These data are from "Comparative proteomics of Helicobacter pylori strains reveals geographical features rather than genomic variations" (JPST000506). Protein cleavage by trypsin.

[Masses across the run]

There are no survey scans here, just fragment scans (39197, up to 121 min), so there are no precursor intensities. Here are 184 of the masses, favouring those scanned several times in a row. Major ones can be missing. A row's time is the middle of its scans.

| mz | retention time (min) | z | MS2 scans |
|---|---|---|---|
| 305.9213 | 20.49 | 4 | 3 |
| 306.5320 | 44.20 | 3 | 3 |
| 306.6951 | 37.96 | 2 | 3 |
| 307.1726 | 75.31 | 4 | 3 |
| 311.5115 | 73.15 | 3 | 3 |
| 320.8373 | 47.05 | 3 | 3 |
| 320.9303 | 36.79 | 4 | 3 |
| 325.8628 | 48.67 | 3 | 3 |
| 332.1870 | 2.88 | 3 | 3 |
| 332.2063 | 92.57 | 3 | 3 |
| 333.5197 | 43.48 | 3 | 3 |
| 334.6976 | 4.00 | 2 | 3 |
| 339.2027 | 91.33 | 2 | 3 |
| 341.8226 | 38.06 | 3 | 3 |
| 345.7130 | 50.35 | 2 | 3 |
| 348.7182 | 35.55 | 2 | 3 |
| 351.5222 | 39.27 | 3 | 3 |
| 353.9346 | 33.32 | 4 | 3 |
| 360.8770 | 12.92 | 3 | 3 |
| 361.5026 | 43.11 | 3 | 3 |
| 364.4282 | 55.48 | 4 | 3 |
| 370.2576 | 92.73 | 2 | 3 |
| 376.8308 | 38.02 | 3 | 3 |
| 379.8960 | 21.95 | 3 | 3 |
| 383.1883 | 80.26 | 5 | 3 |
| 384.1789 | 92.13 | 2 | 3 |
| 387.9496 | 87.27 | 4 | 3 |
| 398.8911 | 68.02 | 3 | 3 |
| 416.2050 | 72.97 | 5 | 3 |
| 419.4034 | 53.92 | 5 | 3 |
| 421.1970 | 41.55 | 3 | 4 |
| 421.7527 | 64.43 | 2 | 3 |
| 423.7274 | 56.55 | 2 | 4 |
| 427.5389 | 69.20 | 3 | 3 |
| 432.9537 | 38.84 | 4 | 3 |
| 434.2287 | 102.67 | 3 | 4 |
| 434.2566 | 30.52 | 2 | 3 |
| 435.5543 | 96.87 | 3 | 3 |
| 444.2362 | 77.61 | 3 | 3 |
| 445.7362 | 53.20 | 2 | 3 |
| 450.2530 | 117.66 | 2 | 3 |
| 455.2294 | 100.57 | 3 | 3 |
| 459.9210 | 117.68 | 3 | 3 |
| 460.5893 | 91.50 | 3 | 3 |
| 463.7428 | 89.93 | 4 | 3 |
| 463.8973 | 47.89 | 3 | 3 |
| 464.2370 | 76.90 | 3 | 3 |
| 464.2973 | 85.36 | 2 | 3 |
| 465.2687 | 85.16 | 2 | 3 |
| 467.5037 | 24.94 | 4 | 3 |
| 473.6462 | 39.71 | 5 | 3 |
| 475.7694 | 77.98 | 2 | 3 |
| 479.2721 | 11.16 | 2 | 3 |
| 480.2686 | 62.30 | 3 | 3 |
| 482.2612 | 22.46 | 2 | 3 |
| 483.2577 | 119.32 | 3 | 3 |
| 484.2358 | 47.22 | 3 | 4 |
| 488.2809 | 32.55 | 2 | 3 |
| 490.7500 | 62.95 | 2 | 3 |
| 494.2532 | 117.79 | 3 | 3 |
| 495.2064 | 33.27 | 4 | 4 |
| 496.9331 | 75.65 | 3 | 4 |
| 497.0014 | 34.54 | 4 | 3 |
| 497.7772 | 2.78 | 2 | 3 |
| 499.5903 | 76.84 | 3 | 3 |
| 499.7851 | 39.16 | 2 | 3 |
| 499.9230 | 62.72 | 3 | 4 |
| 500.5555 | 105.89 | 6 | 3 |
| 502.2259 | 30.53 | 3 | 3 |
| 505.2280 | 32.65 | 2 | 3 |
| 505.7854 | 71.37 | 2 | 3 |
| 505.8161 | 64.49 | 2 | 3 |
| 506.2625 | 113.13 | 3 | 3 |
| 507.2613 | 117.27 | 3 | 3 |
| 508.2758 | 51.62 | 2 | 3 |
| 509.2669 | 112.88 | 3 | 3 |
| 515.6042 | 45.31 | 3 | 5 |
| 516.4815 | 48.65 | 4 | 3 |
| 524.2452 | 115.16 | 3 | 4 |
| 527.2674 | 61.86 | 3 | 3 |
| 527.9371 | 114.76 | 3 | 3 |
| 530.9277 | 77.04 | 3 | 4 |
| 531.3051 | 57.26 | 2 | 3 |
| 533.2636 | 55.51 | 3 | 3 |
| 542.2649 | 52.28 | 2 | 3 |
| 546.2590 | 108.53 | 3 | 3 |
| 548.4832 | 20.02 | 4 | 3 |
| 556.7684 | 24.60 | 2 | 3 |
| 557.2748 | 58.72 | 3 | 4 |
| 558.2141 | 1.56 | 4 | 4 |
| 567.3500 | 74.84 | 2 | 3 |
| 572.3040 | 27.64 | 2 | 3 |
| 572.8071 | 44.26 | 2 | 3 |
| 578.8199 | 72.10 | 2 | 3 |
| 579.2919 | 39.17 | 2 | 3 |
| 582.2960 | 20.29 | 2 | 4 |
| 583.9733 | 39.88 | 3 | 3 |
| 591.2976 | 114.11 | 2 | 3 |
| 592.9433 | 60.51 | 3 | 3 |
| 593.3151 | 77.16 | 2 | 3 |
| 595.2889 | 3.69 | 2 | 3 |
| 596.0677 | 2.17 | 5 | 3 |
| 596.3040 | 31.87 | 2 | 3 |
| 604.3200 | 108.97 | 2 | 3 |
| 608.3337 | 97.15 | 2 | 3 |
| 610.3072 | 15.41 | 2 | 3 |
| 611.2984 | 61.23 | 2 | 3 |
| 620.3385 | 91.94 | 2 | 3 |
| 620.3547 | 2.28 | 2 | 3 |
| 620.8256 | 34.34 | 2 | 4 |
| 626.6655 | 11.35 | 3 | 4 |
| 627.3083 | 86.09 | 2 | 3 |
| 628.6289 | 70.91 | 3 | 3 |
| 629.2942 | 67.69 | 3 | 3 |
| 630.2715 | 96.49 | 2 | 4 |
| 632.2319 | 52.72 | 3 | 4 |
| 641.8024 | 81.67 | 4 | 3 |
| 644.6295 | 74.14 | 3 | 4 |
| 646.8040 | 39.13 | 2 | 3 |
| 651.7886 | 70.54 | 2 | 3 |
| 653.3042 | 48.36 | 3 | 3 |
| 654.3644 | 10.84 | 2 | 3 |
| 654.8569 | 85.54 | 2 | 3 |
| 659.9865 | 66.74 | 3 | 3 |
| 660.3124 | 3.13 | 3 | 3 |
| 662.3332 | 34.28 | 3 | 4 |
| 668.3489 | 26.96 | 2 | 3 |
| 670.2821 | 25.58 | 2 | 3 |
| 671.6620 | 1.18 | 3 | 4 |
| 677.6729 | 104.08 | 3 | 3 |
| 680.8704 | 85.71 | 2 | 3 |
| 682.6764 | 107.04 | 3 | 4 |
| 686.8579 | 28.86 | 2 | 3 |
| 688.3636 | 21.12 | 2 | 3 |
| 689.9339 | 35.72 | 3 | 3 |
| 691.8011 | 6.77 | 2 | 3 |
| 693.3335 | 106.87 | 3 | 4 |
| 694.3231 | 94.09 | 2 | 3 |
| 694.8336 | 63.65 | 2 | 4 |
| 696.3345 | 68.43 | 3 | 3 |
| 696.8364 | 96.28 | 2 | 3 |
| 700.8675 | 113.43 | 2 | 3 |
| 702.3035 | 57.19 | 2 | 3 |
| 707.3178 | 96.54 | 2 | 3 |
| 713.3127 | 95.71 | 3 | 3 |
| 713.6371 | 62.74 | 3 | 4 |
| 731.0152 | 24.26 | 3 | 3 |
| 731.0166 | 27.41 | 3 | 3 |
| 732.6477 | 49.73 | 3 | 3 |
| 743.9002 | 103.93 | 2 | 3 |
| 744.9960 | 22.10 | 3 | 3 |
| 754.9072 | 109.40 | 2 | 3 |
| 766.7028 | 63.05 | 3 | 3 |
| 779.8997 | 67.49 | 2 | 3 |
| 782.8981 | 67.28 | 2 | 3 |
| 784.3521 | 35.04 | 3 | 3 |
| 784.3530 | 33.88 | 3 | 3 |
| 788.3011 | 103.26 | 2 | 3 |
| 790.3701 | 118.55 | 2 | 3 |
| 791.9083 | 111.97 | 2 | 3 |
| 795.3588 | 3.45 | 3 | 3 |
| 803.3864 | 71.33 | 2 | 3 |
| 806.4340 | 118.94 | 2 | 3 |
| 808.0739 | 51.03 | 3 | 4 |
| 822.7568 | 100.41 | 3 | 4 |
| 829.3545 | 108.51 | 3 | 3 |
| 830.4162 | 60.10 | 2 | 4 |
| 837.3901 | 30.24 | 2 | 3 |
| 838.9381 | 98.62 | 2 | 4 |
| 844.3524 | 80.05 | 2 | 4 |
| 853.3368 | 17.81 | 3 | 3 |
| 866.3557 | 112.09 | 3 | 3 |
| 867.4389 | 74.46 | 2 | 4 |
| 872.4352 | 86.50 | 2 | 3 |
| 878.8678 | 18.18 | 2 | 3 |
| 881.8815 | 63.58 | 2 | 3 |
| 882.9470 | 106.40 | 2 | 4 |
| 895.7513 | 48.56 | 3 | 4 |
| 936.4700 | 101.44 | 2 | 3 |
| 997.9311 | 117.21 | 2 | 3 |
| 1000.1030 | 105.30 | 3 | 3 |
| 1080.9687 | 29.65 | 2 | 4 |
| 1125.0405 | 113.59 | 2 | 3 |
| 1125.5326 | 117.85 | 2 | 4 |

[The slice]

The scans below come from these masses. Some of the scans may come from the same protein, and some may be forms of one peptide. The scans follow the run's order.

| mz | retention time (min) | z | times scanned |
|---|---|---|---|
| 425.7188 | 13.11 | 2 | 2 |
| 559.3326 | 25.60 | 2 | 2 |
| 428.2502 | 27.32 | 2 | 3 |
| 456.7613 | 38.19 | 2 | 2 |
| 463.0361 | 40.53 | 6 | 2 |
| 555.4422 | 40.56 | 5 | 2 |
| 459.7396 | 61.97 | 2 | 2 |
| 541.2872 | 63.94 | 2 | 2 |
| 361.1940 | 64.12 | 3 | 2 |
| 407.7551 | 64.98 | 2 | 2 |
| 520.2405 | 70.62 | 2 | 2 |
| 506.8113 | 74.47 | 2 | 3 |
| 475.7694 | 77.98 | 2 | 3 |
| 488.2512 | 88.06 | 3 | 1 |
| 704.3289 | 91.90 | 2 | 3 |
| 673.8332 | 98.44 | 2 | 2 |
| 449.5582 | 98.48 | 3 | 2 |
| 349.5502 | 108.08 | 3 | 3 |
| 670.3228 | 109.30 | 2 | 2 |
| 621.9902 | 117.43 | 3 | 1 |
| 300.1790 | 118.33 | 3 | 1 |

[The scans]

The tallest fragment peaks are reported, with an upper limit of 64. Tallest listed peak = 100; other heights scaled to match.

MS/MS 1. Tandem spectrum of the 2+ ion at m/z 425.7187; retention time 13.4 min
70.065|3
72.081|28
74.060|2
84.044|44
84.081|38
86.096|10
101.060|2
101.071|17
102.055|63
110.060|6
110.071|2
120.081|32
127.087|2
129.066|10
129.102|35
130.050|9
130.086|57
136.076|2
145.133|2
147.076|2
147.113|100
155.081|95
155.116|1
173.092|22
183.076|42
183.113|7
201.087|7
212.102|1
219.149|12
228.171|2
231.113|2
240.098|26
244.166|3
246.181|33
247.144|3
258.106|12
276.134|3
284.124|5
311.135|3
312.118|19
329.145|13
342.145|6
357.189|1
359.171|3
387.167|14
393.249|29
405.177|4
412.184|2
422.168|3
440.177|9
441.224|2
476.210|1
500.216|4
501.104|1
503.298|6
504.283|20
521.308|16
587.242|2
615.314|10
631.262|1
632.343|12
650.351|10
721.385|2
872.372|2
Putative peptide: EAEQFVK
Match confidence: almost certain
Source protein: Fructose-bisphosphate aldolase (fba, P56109)
Peak annotations: {"147.113": "y1", "246.181": "y2", "393.249": "y3", "521.308": "y4", "650.351": "y5", "721.385": "y6", "201.087": "b2", "129.102": "y1-H2O", "130.086": "y1-NH3", "228.171": "y2-H2O", "503.298": "y4-H2O", "504.283": "y4-NH3", "632.343": "y5-H2O", "183.076": "b2-H2O", "312.118": "b3-H2O", "440.177": "b4-H2O", "587.242": "b5-H2O", "102.055": "a1", "173.092": "a2", "219.149": "internal FV-CO", "240.098": "internal EQ-H2O", "247.144": "internal FV", "258.106": "internal EQ", "276.134": "internal QF", "311.135": "internal AEQ-H2O", "329.145": "internal AEQ", "387.167": "internal EQF-H2O", "405.177": "internal EQF", "72.081": "Imm-V", "84.044": "Imm-E-H2O", "84.081": "Imm-K-NH3", "101.071": "Imm-Q", "120.081": "Imm-F"}

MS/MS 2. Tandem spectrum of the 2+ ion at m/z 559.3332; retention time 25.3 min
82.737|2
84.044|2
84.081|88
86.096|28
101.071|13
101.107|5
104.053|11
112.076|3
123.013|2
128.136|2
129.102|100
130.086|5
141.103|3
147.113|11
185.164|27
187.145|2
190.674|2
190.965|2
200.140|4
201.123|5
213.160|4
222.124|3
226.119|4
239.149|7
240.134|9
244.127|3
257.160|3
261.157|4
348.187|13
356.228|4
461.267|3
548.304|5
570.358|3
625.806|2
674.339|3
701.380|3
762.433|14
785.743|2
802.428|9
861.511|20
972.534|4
Putative peptide: KQVTISISNK
Match confidence: almost certain
Source protein: Biopolymer transporter ExbD (F7218_03230, A0A0K9MPI7)
Peak annotations: {"147.113": "y1", "261.157": "y2", "348.187": "y3", "461.267": "y4", "548.304": "y5", "762.433": "y7", "861.511": "y8", "257.160": "b2", "356.228": "b3", "570.358": "b5", "129.102": "y1-H2O", "130.086": "y1-NH3", "244.127": "y2-NH3", "972.534": "y9-NH3", "239.149": "b2-H2O", "240.134": "b2-NH3", "101.107": "a1", "84.044": "Imm-Q-NH3", "84.081": "Imm-K-NH3", "86.096": "Imm-L/I", "101.071": "Imm-Q"}

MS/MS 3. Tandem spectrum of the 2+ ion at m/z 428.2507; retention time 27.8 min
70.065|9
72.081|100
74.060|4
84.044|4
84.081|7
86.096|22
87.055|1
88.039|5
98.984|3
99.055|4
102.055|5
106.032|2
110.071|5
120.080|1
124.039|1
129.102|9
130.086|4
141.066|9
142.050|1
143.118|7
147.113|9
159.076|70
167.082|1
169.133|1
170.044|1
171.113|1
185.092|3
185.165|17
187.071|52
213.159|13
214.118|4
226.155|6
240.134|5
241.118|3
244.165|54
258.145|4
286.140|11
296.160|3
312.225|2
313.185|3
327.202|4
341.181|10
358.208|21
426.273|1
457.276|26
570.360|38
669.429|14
Putative peptide: DAVLVNPK
Match confidence: almost certain
Source protein: Fructose-bisphosphate aldolase (fba, P56109)
Peak annotations: {"147.113": "y1", "244.165": "y2", "358.208": "y3", "457.276": "y4", "570.360": "y5", "669.429": "y6", "187.071": "b2", "286.140": "b3", "129.102": "y1-H2O", "130.086": "y1-NH3", "226.155": "y2-H2O", "341.181": "y3-NH3", "88.039": "a1", "159.076": "a2", "258.145": "a3", "143.118": "internal AV-CO", "171.113": "internal AV", "185.165": "internal VL-CO", "213.159": "internal VL", "214.118": "internal VN", "327.202": "internal LVN", "426.273": "internal VLVN", "70.065": "Imm-P", "72.081": "Imm-V", "84.081": "Imm-K-NH3", "86.096": "Imm-L/I", "87.055": "Imm-N"}

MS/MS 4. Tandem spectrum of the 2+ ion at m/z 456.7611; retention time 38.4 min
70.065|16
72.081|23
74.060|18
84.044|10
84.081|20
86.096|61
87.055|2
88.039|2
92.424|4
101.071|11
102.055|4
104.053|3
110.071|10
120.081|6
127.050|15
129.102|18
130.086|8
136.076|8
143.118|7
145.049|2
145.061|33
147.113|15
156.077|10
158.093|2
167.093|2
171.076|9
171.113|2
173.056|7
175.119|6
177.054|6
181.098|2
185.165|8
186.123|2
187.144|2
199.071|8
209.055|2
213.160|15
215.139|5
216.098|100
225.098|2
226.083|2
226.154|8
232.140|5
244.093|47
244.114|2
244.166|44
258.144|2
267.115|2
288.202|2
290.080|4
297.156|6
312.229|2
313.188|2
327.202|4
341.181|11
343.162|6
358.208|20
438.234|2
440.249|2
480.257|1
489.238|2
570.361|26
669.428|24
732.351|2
Against scan 3, the neutral mass is about 57.02 Da heavier. Recurring here: scan 3's y1, y2, y3, y5 and y6. Shifted by that mass: that scan's b2 to 244.093, b3 to 343.162.
Putative peptide: (cam)-DAVLVNPK
Match confidence: more likely than not
Next best: D(cam)AVLVNPK - less likely
Too few site-determining ions to place the modification firmly.
Source protein: Fructose-bisphosphate aldolase (fba, P56109)
Peak annotations (first sequence): {"147.113": "y1", "244.166": "y2", "358.208": "y3", "570.361": "y5", "669.428": "y6", "173.056": "b1", "244.093": "b2", "343.162": "b3", "129.102": "y1-H2O", "130.086": "y1-NH3", "226.154": "y2-H2O", "341.181": "y3-NH3", "440.249": "y4-NH3", "226.083": "b2-H2O", "438.234": "b4-H2O", "145.061": "a1", "216.098": "a2", "143.118": "internal AV-CO", "171.113": "internal AV", "185.165": "internal VL-CO", "213.160": "internal VL", "312.229": "internal VLV", "327.202": "internal LVN", "70.065": "Imm-P", "72.081": "Imm-V", "84.081": "Imm-K-NH3", "86.096": "Imm-L/I", "87.055": "Imm-N", "88.039": "Imm-D"}

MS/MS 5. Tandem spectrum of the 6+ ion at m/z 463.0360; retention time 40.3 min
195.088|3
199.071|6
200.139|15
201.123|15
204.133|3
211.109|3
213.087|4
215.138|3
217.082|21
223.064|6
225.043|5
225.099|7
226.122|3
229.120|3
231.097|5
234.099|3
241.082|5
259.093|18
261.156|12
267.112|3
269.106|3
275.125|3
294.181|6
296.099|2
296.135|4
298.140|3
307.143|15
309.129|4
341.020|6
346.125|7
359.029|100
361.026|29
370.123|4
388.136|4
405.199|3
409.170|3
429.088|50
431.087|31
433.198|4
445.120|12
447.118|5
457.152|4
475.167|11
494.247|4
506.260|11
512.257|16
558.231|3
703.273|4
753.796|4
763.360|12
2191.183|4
Putative peptide: EVSEEEILASHHGGGTGC(cam)C(cam)GGHGGHGGK
Match confidence: about even
Source protein: FKBP-type peptidyl-prolyl cis-trans isomerase SlyD (slyD, O25748), if the peptide is right
Peak annotations: {"204.133": "y2", "261.156": "y3", "512.257": "y6", "763.360": "y9", "229.120": "b2", "703.273": "b6", "211.109": "b2-H2O", "298.140": "b3-H2O", "201.123": "a2"}

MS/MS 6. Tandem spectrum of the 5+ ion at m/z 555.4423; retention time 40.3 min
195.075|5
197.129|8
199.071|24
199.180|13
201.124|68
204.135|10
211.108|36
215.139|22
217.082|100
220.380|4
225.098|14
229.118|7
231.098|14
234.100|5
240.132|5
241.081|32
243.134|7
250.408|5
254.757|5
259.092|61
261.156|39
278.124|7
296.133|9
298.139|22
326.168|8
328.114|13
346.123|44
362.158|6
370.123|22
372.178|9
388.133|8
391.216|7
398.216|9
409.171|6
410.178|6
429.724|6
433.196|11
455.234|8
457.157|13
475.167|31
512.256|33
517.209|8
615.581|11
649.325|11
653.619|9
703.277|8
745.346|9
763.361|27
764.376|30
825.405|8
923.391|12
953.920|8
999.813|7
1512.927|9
Putative peptide: EVSEEEILASHHGGGTGC(cam)C(cam)GGHGGHGGK
Match confidence: highly likely
Source protein: FKBP-type peptidyl-prolyl cis-trans isomerase SlyD (slyD, O25748)
Peak annotations: {"204.135": "y2", "261.156": "y3", "398.216": "y4", "455.234": "y5", "512.256": "y6", "763.361": "y9", "923.391": "y10", "517.209": "y17+++", "615.581": "y20+++", "229.118": "b2", "703.277": "b6", "211.108": "b2-H2O", "298.139": "b3-H2O", "201.124": "a2", "278.124": "internal ASH-H2O", "296.133": "internal ASH", "328.114": "internal SEE-H2O", "346.123": "internal SEE", "362.158": "internal SHH", "370.123": "internal EEE-H2O", "372.178": "internal EEI", "388.133": "internal EEE", "433.196": "internal ASHH", "475.167": "internal SEEE"}

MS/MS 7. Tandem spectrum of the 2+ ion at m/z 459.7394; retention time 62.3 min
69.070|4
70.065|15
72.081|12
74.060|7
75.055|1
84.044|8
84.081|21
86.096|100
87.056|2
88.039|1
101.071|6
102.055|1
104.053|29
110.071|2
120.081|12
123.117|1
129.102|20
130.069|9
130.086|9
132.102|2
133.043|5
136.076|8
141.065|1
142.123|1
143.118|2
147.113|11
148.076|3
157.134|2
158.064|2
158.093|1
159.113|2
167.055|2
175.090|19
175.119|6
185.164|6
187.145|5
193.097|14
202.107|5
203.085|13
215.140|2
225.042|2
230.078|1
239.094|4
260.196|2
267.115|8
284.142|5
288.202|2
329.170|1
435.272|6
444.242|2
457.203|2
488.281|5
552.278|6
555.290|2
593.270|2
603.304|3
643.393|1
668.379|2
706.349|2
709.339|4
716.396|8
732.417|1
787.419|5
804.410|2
Putative peptide: MALDNNLK
Match confidence: almost certain
Source protein: 5'-nucleotidase, lipoprotein e(P4) family (RGC63_07010, A0A293V141)
Peak annotations: {"147.113": "y1", "260.196": "y2", "488.281": "y4", "603.304": "y5", "716.396": "y6", "787.419": "y7", "203.085": "b2", "129.102": "y1-H2O", "130.086": "y1-NH3", "175.090": "a2", "230.078": "internal DN", "457.203": "internal LDNN", "84.081": "Imm-K-NH3", "86.096": "Imm-L/I", "87.056": "Imm-N", "88.039": "Imm-D", "104.053": "Imm-M"}

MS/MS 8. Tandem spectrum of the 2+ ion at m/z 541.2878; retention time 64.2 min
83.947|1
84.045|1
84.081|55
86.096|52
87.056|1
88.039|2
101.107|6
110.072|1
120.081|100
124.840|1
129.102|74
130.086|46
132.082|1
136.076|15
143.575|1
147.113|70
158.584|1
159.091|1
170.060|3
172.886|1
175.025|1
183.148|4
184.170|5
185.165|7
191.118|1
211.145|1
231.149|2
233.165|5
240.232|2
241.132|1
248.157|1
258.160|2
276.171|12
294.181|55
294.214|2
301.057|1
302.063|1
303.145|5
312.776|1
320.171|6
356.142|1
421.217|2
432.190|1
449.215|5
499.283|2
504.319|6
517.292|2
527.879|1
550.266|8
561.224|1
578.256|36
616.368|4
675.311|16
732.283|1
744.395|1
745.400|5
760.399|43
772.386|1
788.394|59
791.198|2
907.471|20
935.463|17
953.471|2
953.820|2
Putative peptide: YREEPIFK
Match confidence: almost certain
Source protein: YhcH/YjgK/YiaL family protein (RGC63_04500, A0AAW9KQ81)
Peak annotations: {"147.113": "y1", "294.181": "y2", "504.319": "y4", "320.171": "b2", "449.215": "b3", "578.256": "b4", "675.311": "b5", "788.394": "b6", "935.463": "b7", "129.102": "y1-H2O", "130.086": "y1-NH3", "276.171": "y2-H2O", "744.395": "y6-H2O", "303.145": "b2-NH3", "432.190": "b3-NH3", "421.217": "a3", "550.266": "a4", "760.399": "a6", "907.471": "a7", "183.148": "internal PI-CO", "211.145": "internal PI", "84.045": "Imm-E-H2O", "84.081": "Imm-K-NH3", "86.096": "Imm-L/I", "101.107": "Imm-K", "120.081": "Imm-F", "136.076": "Imm-Y"}

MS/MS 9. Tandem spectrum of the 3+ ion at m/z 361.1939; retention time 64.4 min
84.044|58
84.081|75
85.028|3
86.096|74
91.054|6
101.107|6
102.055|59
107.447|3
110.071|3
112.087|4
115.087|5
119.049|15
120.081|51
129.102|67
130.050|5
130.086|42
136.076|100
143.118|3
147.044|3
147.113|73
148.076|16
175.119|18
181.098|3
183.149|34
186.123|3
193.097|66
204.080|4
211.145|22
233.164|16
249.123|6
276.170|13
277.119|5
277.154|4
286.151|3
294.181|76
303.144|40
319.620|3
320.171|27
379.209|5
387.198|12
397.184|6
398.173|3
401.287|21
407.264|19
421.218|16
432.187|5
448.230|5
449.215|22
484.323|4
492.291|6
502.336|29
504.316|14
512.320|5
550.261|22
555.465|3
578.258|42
The same neutral mass as scan 8, in a different charge state and at about the same time. Recurring here: that scan's b2, b3, b4, y1, y2 and y4.
Putative peptide: YREEPIFK
Match confidence: almost certain
Source protein: YhcH/YjgK/YiaL family protein (RGC63_04500, A0AAW9KQ81)
Peak annotations: {"147.113": "y1", "294.181": "y2", "407.264": "y3", "504.316": "y4", "320.171": "b2", "449.215": "b3", "578.258": "b4", "129.102": "y1-H2O", "130.086": "y1-NH3", "276.170": "y2-H2O", "277.154": "y2-NH3", "303.144": "b2-NH3", "432.187": "b3-NH3", "421.218": "a3", "550.261": "a4", "183.149": "internal PI-CO", "211.145": "internal PI", "286.151": "internal RE", "84.044": "Imm-E-H2O", "84.081": "Imm-K-NH3", "86.096": "Imm-L/I", "101.107": "Imm-K", "102.055": "Imm-E", "112.087": "Imm-R-NH3", "120.081": "Imm-F", "136.076": "Imm-Y"}

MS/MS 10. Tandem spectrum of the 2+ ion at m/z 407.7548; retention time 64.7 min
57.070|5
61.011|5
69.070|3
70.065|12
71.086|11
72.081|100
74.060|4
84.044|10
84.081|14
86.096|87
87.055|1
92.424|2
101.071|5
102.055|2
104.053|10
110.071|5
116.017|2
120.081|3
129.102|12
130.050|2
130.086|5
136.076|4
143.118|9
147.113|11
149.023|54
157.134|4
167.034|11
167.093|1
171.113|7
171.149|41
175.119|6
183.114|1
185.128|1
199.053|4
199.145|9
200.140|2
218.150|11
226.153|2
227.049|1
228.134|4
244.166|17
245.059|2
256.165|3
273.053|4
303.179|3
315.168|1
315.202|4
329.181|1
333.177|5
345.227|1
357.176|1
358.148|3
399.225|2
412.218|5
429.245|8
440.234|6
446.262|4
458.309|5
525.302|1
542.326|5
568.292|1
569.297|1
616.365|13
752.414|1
Putative peptide: VVGIIDAK
Match confidence: almost certain
Source protein: Septum site-determining protein MinD (minD, O25098)
Peak annotations: {"147.113": "y1", "218.150": "y2", "333.177": "y3", "446.262": "y4", "616.365": "y6", "199.145": "b2", "256.165": "b3", "129.102": "y1-H2O", "130.086": "y1-NH3", "200.140": "y2-H2O", "315.168": "y3-H2O", "171.149": "a2", "143.118": "internal GI-CO", "171.113": "internal GI", "399.225": "internal GIID", "72.081": "Imm-V", "84.081": "Imm-K-NH3", "86.096": "Imm-L/I"}

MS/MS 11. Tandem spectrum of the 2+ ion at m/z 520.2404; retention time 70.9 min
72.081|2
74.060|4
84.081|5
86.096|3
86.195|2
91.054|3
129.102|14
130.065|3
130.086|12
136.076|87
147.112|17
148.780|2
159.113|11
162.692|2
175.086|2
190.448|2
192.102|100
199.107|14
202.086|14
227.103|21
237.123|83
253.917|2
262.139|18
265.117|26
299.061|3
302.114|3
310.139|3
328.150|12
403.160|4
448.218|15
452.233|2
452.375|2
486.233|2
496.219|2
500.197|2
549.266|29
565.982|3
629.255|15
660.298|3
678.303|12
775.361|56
Putative peptide: YTPETWDK
Match confidence: almost certain
Source protein: 5'-nucleotidase, lipoprotein e(P4) family (RGC63_07010, A0A293V141)
Peak annotations: {"147.112": "y1", "262.139": "y2", "448.218": "y3", "549.266": "y4", "678.303": "y5", "775.361": "y6", "265.117": "b2", "129.102": "y1-H2O", "130.086": "y1-NH3", "660.298": "y5-H2O", "237.123": "a2", "199.107": "internal TP", "227.103": "internal PE", "302.114": "internal WD", "310.139": "internal TPE-H2O", "328.150": "internal TPE", "403.160": "internal TWD", "629.255": "internal PETWD", "74.060": "Imm-T", "84.081": "Imm-K-NH3", "136.076": "Imm-Y"}

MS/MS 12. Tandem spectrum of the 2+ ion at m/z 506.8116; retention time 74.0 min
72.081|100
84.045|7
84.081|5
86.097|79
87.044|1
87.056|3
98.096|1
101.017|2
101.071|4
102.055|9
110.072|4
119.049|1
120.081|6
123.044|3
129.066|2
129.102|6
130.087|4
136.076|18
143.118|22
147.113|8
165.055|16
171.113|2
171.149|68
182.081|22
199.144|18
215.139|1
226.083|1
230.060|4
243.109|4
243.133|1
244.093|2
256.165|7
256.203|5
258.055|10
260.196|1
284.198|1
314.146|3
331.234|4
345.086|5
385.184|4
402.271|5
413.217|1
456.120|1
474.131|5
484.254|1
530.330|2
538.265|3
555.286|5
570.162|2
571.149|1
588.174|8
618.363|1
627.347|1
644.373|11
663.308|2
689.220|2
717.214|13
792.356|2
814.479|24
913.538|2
Putative peptide: VVGINQAAIK
Match confidence: almost certain
Source protein: a variant or close relative of YhcH/YjgK/YiaL family protein (RGC63_04500, A0AAW9KQ81)
Peak annotations: {"147.113": "y1", "260.196": "y2", "331.234": "y3", "402.271": "y4", "530.330": "y5", "644.373": "y6", "814.479": "y8", "913.538": "y9", "199.144": "b2", "256.165": "b3", "129.102": "y1-H2O", "130.087": "y1-NH3", "627.347": "y6-NH3", "171.149": "a2", "143.118": "internal GI-CO", "171.113": "internal GI", "243.109": "internal NQ", "314.146": "internal NQA", "385.184": "internal NQAA", "413.217": "internal GINQ", "72.081": "Imm-V", "84.045": "Imm-Q-NH3", "84.081": "Imm-K-NH3", "86.097": "Imm-L/I", "87.056": "Imm-N", "101.071": "Imm-Q"}

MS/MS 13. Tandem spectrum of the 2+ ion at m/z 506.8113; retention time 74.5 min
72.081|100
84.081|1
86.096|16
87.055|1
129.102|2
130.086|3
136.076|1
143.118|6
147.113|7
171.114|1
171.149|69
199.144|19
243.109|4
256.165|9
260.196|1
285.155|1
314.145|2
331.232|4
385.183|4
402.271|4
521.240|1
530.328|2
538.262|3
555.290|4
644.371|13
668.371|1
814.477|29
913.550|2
Same precursor as scan 12. Shared peaks include scan 12's y1, y2, y3, y4, y5, y6, y8 and y9.
Putative peptide: VVGINQAAIK
Match confidence: almost certain
Source protein: a variant or close relative of YhcH/YjgK/YiaL family protein (RGC63_04500, A0AAW9KQ81)
Peak annotations: {"147.113": "y1", "260.196": "y2", "331.232": "y3", "402.271": "y4", "530.328": "y5", "644.371": "y6", "814.477": "y8", "913.550": "y9", "199.144": "b2", "256.165": "b3", "129.102": "y1-H2O", "130.086": "y1-NH3", "171.149": "a2", "143.118": "internal GI-CO", "171.114": "internal GI", "243.109": "internal NQ", "285.155": "internal GIN", "314.145": "internal NQA", "385.183": "internal NQAA", "72.081": "Imm-V", "84.081": "Imm-K-NH3", "86.096": "Imm-L/I", "87.055": "Imm-N"}

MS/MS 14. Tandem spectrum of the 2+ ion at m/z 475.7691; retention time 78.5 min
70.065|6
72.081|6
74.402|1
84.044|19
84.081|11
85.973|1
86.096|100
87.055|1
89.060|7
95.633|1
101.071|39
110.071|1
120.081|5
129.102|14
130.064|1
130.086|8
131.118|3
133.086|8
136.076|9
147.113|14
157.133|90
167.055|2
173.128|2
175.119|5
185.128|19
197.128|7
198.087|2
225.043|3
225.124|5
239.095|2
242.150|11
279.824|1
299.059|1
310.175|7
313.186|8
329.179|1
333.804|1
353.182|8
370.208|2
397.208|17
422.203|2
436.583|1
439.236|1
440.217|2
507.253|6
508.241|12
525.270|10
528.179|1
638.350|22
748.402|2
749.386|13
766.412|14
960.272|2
Putative peptide: ALQLQSYK
Match confidence: almost certain
Source protein: 5'-nucleotidase, lipoprotein e(P4) family (RGC63_07010, A0A293V141)
Peak annotations: {"147.113": "y1", "310.175": "y2", "397.208": "y3", "525.270": "y4", "638.350": "y5", "766.412": "y6", "185.128": "b2", "313.186": "b3", "129.102": "y1-H2O", "130.086": "y1-NH3", "507.253": "y4-H2O", "508.241": "y4-NH3", "748.402": "y6-H2O", "749.386": "y6-NH3", "157.133": "a2", "242.150": "internal LQ", "329.179": "internal LQS", "370.208": "internal QLQ", "84.044": "Imm-Q-NH3", "84.081": "Imm-K-NH3", "86.096": "Imm-L/I", "101.071": "Imm-Q", "136.076": "Imm-Y"}

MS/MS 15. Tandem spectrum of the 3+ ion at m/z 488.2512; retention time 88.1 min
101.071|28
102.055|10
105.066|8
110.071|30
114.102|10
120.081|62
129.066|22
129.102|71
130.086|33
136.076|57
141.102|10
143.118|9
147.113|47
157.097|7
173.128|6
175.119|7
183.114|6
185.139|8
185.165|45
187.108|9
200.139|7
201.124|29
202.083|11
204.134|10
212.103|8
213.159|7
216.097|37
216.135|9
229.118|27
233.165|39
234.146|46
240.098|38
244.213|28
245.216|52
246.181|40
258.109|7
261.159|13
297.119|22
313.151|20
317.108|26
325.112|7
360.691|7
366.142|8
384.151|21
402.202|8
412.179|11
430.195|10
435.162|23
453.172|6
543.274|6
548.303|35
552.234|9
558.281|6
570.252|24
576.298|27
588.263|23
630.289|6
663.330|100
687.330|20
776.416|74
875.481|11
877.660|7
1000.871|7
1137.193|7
Putative peptide: EQGSSVVLDSNISK
Match confidence: almost certain
Source protein: a variant or close relative of FKBP-type peptidyl-prolyl cis-trans isomerase SlyD (slyD, O25748)
Peak annotations: {"147.113": "y1", "234.146": "y2", "548.303": "y5", "663.330": "y6", "776.416": "y7", "875.481": "y8", "258.109": "b2", "588.263": "b6", "687.330": "b7", "129.102": "y1-H2O", "130.086": "y1-NH3", "216.135": "y2-H2O", "240.098": "b2-H2O", "297.119": "b3-H2O", "384.151": "b4-H2O", "570.252": "b6-H2O", "102.055": "a1", "317.108": "internal DSN", "402.202": "internal SNIS", "430.195": "internal LDSN", "101.071": "Imm-Q"}

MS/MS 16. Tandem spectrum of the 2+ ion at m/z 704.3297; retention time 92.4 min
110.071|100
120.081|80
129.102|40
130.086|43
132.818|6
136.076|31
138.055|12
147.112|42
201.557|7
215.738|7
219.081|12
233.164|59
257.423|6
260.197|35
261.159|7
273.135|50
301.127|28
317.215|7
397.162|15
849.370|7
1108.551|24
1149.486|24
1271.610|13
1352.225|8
Putative peptide: no reliable match

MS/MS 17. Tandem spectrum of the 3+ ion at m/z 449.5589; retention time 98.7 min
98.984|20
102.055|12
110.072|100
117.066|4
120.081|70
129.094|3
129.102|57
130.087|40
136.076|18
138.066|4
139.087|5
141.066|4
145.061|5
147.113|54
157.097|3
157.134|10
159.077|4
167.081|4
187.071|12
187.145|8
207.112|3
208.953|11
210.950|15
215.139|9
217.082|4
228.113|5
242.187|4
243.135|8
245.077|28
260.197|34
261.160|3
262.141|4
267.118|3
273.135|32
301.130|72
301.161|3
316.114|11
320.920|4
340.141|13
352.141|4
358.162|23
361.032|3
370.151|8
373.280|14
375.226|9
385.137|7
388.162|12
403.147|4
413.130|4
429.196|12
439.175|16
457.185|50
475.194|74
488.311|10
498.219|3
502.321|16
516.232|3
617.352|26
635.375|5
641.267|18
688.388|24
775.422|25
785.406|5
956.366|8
Putative peptide: HYSSPSADELLK
Match confidence: almost certain
Source protein: Alginate lyase (B0X64_03130, A0A2A6YM26)
Peak annotations: {"147.113": "y1", "260.197": "y2", "373.280": "y3", "187.145": "y3++", "502.321": "y4", "617.352": "y5", "688.388": "y6", "775.422": "y7", "301.130": "b2", "388.162": "b3", "475.194": "b4", "129.102": "y1-H2O", "130.087": "y1-NH3", "242.187": "y2-H2O", "370.151": "b3-H2O", "457.185": "b4-H2O", "641.267": "b6-H2O", "273.135": "a2", "141.066": "internal SA-H2O", "159.077": "internal SA", "187.071": "internal AD", "215.139": "internal EL-CO", "217.082": "internal DE-CO", "243.135": "internal EL", "245.077": "internal DE", "316.114": "internal ADE", "358.162": "internal DEL", "403.147": "internal SADE", "429.196": "internal ADEL", "102.055": "Imm-E", "110.072": "Imm-H", "136.076": "Imm-Y"}

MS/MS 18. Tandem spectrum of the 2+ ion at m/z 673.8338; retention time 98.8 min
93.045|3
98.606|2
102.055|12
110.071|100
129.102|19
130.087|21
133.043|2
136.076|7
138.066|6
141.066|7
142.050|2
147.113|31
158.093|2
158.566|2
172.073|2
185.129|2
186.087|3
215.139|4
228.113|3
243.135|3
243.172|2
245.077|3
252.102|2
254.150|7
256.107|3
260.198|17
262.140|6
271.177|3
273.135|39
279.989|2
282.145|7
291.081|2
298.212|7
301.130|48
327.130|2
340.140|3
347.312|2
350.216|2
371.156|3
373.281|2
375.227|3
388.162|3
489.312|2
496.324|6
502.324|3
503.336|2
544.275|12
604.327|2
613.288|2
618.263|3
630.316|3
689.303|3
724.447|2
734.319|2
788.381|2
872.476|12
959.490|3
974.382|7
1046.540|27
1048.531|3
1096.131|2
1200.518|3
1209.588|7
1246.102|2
Same neutral mass as scan 17, at another charge and at about the same time. The peaks in common include scan 17's b2, b3, y1, y2, y3 and y4.
Putative peptide: HYSSPSADELLK
Match confidence: almost certain
Source protein: Alginate lyase (B0X64_03130, A0A2A6YM26)
Peak annotations: {"147.113": "y1", "260.198": "y2", "373.281": "y3", "502.324": "y4", "872.476": "y8", "1046.540": "y10", "301.130": "b2", "388.162": "b3", "974.382": "b9", "129.102": "y1-H2O", "130.087": "y1-NH3", "243.172": "y2-NH3", "273.135": "a2", "215.139": "internal EL-CO", "243.135": "internal EL", "245.077": "internal DE", "371.156": "internal PSAD", "613.288": "internal PSADEL", "102.055": "Imm-E", "110.071": "Imm-H", "136.076": "Imm-Y"}

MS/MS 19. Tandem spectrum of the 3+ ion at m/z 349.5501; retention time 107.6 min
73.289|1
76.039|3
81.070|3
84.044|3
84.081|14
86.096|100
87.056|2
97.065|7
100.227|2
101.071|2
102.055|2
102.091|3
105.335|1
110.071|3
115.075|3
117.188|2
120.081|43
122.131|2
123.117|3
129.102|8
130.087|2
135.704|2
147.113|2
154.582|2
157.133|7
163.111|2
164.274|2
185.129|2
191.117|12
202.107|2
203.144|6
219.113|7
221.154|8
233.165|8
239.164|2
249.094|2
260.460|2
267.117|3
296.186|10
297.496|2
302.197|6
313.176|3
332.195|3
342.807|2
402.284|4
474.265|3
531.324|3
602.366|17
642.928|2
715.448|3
Putative peptide: IAFIAEVRK
Match confidence: almost certain
Source protein: Fructose-bisphosphate aldolase (fba, P56109)
Peak annotations: {"147.113": "y1", "402.284": "y3", "531.324": "y4", "602.366": "y5", "715.448": "y6", "185.129": "b2", "332.195": "b3", "129.102": "y1-H2O", "130.087": "y1-NH3", "157.133": "a2", "191.117": "internal AF-CO", "219.113": "internal AF", "84.044": "Imm-E-H2O", "84.081": "Imm-K-NH3", "86.096": "Imm-L/I", "102.055": "Imm-E", "120.081": "Imm-F"}

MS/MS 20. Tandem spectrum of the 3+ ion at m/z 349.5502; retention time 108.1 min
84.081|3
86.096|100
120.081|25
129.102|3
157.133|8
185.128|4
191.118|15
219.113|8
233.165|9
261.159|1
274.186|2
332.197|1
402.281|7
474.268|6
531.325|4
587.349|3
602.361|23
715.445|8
The same precursor as scan 19. Shared peaks include scan 19's b2, b3, y3, y4, y5 and y6.
Putative peptide: IAFIAEVRK
Match confidence: almost certain
Source protein: Fructose-bisphosphate aldolase (fba, P56109)
Peak annotations: {"402.281": "y3", "531.325": "y4", "602.361": "y5", "715.445": "y6", "185.128": "b2", "332.197": "b3", "129.102": "y1-H2O", "157.133": "a2", "191.118": "internal AF-CO", "219.113": "internal AF", "233.165": "internal FI-CO", "261.159": "internal FI", "84.081": "Imm-K-NH3", "86.096": "Imm-L/I", "120.081": "Imm-F"}

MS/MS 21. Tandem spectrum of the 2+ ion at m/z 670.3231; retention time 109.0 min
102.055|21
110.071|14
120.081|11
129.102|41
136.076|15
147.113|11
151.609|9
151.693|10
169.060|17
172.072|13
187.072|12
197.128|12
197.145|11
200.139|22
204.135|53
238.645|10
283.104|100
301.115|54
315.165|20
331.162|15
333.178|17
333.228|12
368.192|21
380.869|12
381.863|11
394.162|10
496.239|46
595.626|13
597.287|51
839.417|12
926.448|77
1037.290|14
Putative peptide: EGNLSEITYEGK
Match confidence: almost certain
Source protein: Probable transcriptional regulatory protein HP_0162 (HP_0162, O24970) (or a close relative)
Peak annotations: {"147.113": "y1", "204.135": "y2", "333.178": "y3", "496.239": "y4", "597.287": "y5", "839.417": "y7", "926.448": "y8", "187.072": "b2", "301.115": "b3", "129.102": "y1-H2O", "315.165": "y3-H2O", "169.060": "b2-H2O", "283.104": "b3-H2O", "102.055": "a1", "172.072": "internal GN", "394.162": "internal TYE", "136.076": "Imm-Y"}

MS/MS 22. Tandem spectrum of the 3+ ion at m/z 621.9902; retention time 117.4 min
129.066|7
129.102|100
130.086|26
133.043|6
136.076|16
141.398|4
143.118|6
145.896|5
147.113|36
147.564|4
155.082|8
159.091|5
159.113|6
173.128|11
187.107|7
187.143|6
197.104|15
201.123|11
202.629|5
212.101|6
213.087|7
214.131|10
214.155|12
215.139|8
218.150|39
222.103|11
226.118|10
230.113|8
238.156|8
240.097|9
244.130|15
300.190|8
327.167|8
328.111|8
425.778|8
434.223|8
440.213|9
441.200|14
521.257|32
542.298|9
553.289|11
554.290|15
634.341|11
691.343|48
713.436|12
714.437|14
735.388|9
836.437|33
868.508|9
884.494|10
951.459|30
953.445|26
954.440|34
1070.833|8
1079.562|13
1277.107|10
Putative peptide: QESLLVDKDTTLSSEAK
Match confidence: almost certain
Source protein: Ferrous iron transport protein B (feoB, A0A7K1P232)
Peak annotations: {"147.113": "y1", "218.150": "y2", "434.223": "y4", "521.257": "y5", "634.341": "y6", "735.388": "y7", "836.437": "y8", "951.459": "y9", "1079.562": "y10", "129.102": "y1-H2O", "130.086": "y1-NH3", "201.123": "y2-NH3", "240.097": "b2-H2O", "328.111": "b3-NH3", "440.213": "b4-H2O", "441.200": "b4-NH3", "230.113": "a2"}

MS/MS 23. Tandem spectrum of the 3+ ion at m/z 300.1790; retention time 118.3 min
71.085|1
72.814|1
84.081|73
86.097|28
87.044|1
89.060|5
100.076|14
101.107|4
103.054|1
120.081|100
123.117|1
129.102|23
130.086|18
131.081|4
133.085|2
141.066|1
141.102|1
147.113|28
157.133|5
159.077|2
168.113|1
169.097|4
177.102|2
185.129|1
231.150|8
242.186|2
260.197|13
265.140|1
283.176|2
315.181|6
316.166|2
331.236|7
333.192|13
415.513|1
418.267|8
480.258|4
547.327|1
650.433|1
Putative peptide: KGFFSALK isolated at M+1
Match confidence: almost certain
Source protein: a variant or close relative of Septum site-determining protein MinD (minD, O25098)
Peak annotations: {"147.113": "y1", "260.197": "y2", "331.236": "y3", "418.267": "y4", "283.176": "y5++", "333.192": "b3", "480.258": "b4", "129.102": "y1-H2O", "130.086": "y1-NH3", "242.186": "y2-H2O", "547.327": "y5-H2O", "168.113": "b2-H2O", "169.097": "b2-NH3", "315.181": "b3-H2O", "316.166": "b3-NH3", "101.107": "a1", "131.081": "internal SA-CO", "141.066": "internal SA-H2O", "157.133": "internal AL-CO", "159.077": "internal SA", "185.129": "internal AL", "84.081": "Imm-K-NH3", "86.097": "Imm-L/I", "120.081": "Imm-F"}

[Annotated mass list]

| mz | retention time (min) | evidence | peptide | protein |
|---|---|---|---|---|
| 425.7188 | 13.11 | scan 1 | EAEQFVK | fba |
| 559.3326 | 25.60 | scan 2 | KQVTISISNK | Biopolymer transporter ExbD (A0A0K9MPI7) |
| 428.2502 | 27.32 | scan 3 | DAVLVNPK | fba |
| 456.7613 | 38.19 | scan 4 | (cam)-DAVLVNPK (site uncertain) | fba |
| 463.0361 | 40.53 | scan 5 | EVSEEEILASHHGGGTGC(cam)C(cam)GGHGGHGGK (uncertain) | slyD, if the peptide is right |
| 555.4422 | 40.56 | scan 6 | EVSEEEILASHHGGGTGC(cam)C(cam)GGHGGHGGK | slyD |
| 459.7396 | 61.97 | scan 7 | MALDNNLK | 5'-nucleotidase, lipoprotein e(P4) family (A0A293V141) |
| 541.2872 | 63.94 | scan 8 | YREEPIFK | YhcH/YjgK/YiaL family protein (A0AAW9KQ81) |
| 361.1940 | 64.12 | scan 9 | YREEPIFK | YhcH/YjgK/YiaL family protein (A0AAW9KQ81) |
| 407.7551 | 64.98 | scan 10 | VVGIIDAK | minD |
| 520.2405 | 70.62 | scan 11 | YTPETWDK | 5'-nucleotidase, lipoprotein e(P4) family (A0A293V141) |
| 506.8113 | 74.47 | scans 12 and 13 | VVGINQAAIK | a variant or close relative of YhcH/YjgK/YiaL family protein (A0AAW9KQ81) |
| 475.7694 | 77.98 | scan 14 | ALQLQSYK | 5'-nucleotidase, lipoprotein e(P4) family (A0A293V141) |
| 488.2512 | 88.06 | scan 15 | EQGSSVVLDSNISK | a variant or close relative of slyD |
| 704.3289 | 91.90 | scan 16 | unknown | - |
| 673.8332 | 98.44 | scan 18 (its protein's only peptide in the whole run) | HYSSPSADELLK | Alginate lyase (A0A2A6YM26) (rests on one peptide) |
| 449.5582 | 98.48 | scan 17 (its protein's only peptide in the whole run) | HYSSPSADELLK | Alginate lyase (A0A2A6YM26) (rests on one peptide) |
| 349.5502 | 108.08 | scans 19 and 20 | IAFIAEVRK | fba |
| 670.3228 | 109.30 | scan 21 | EGNLSEITYEGK | HP_0162 (or a close relative) |
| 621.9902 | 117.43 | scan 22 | QESLLVDKDTTLSSEAK | feoB |
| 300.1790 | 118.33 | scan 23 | KGFFSALK isolated at M+1 | a variant or close relative of minD |

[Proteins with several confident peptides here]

- Scans 1, 3, 4, 19 and 20: 3 peptides of Fructose-bisphosphate aldolase (fba, P56109). These scans cover residues 151-165 and 260-268 of its 307 residues.
- Scans 6 and 15: 2 peptides of FKBP-type peptidyl-prolyl cis-trans isomerase SlyD (slyD, O25748) or of its close relatives. Scan 5 may belong here too.
- Scans 7, 11 and 14: 3 peptides of 5'-nucleotidase, lipoprotein e(P4) family (RGC63_07010, A0A293V141). These scans cover residues 43-50, 54-61 and 95-102 of its 245 residues.
- Scans 8, 9, 12 and 13: 2 peptides of YhcH/YjgK/YiaL family protein (RGC63_04500, A0AAW9KQ81) or of its close relatives.
- Scans 10 and 23: 2 peptides of Septum site-determining protein MinD (minD, O25098) or of its close relatives.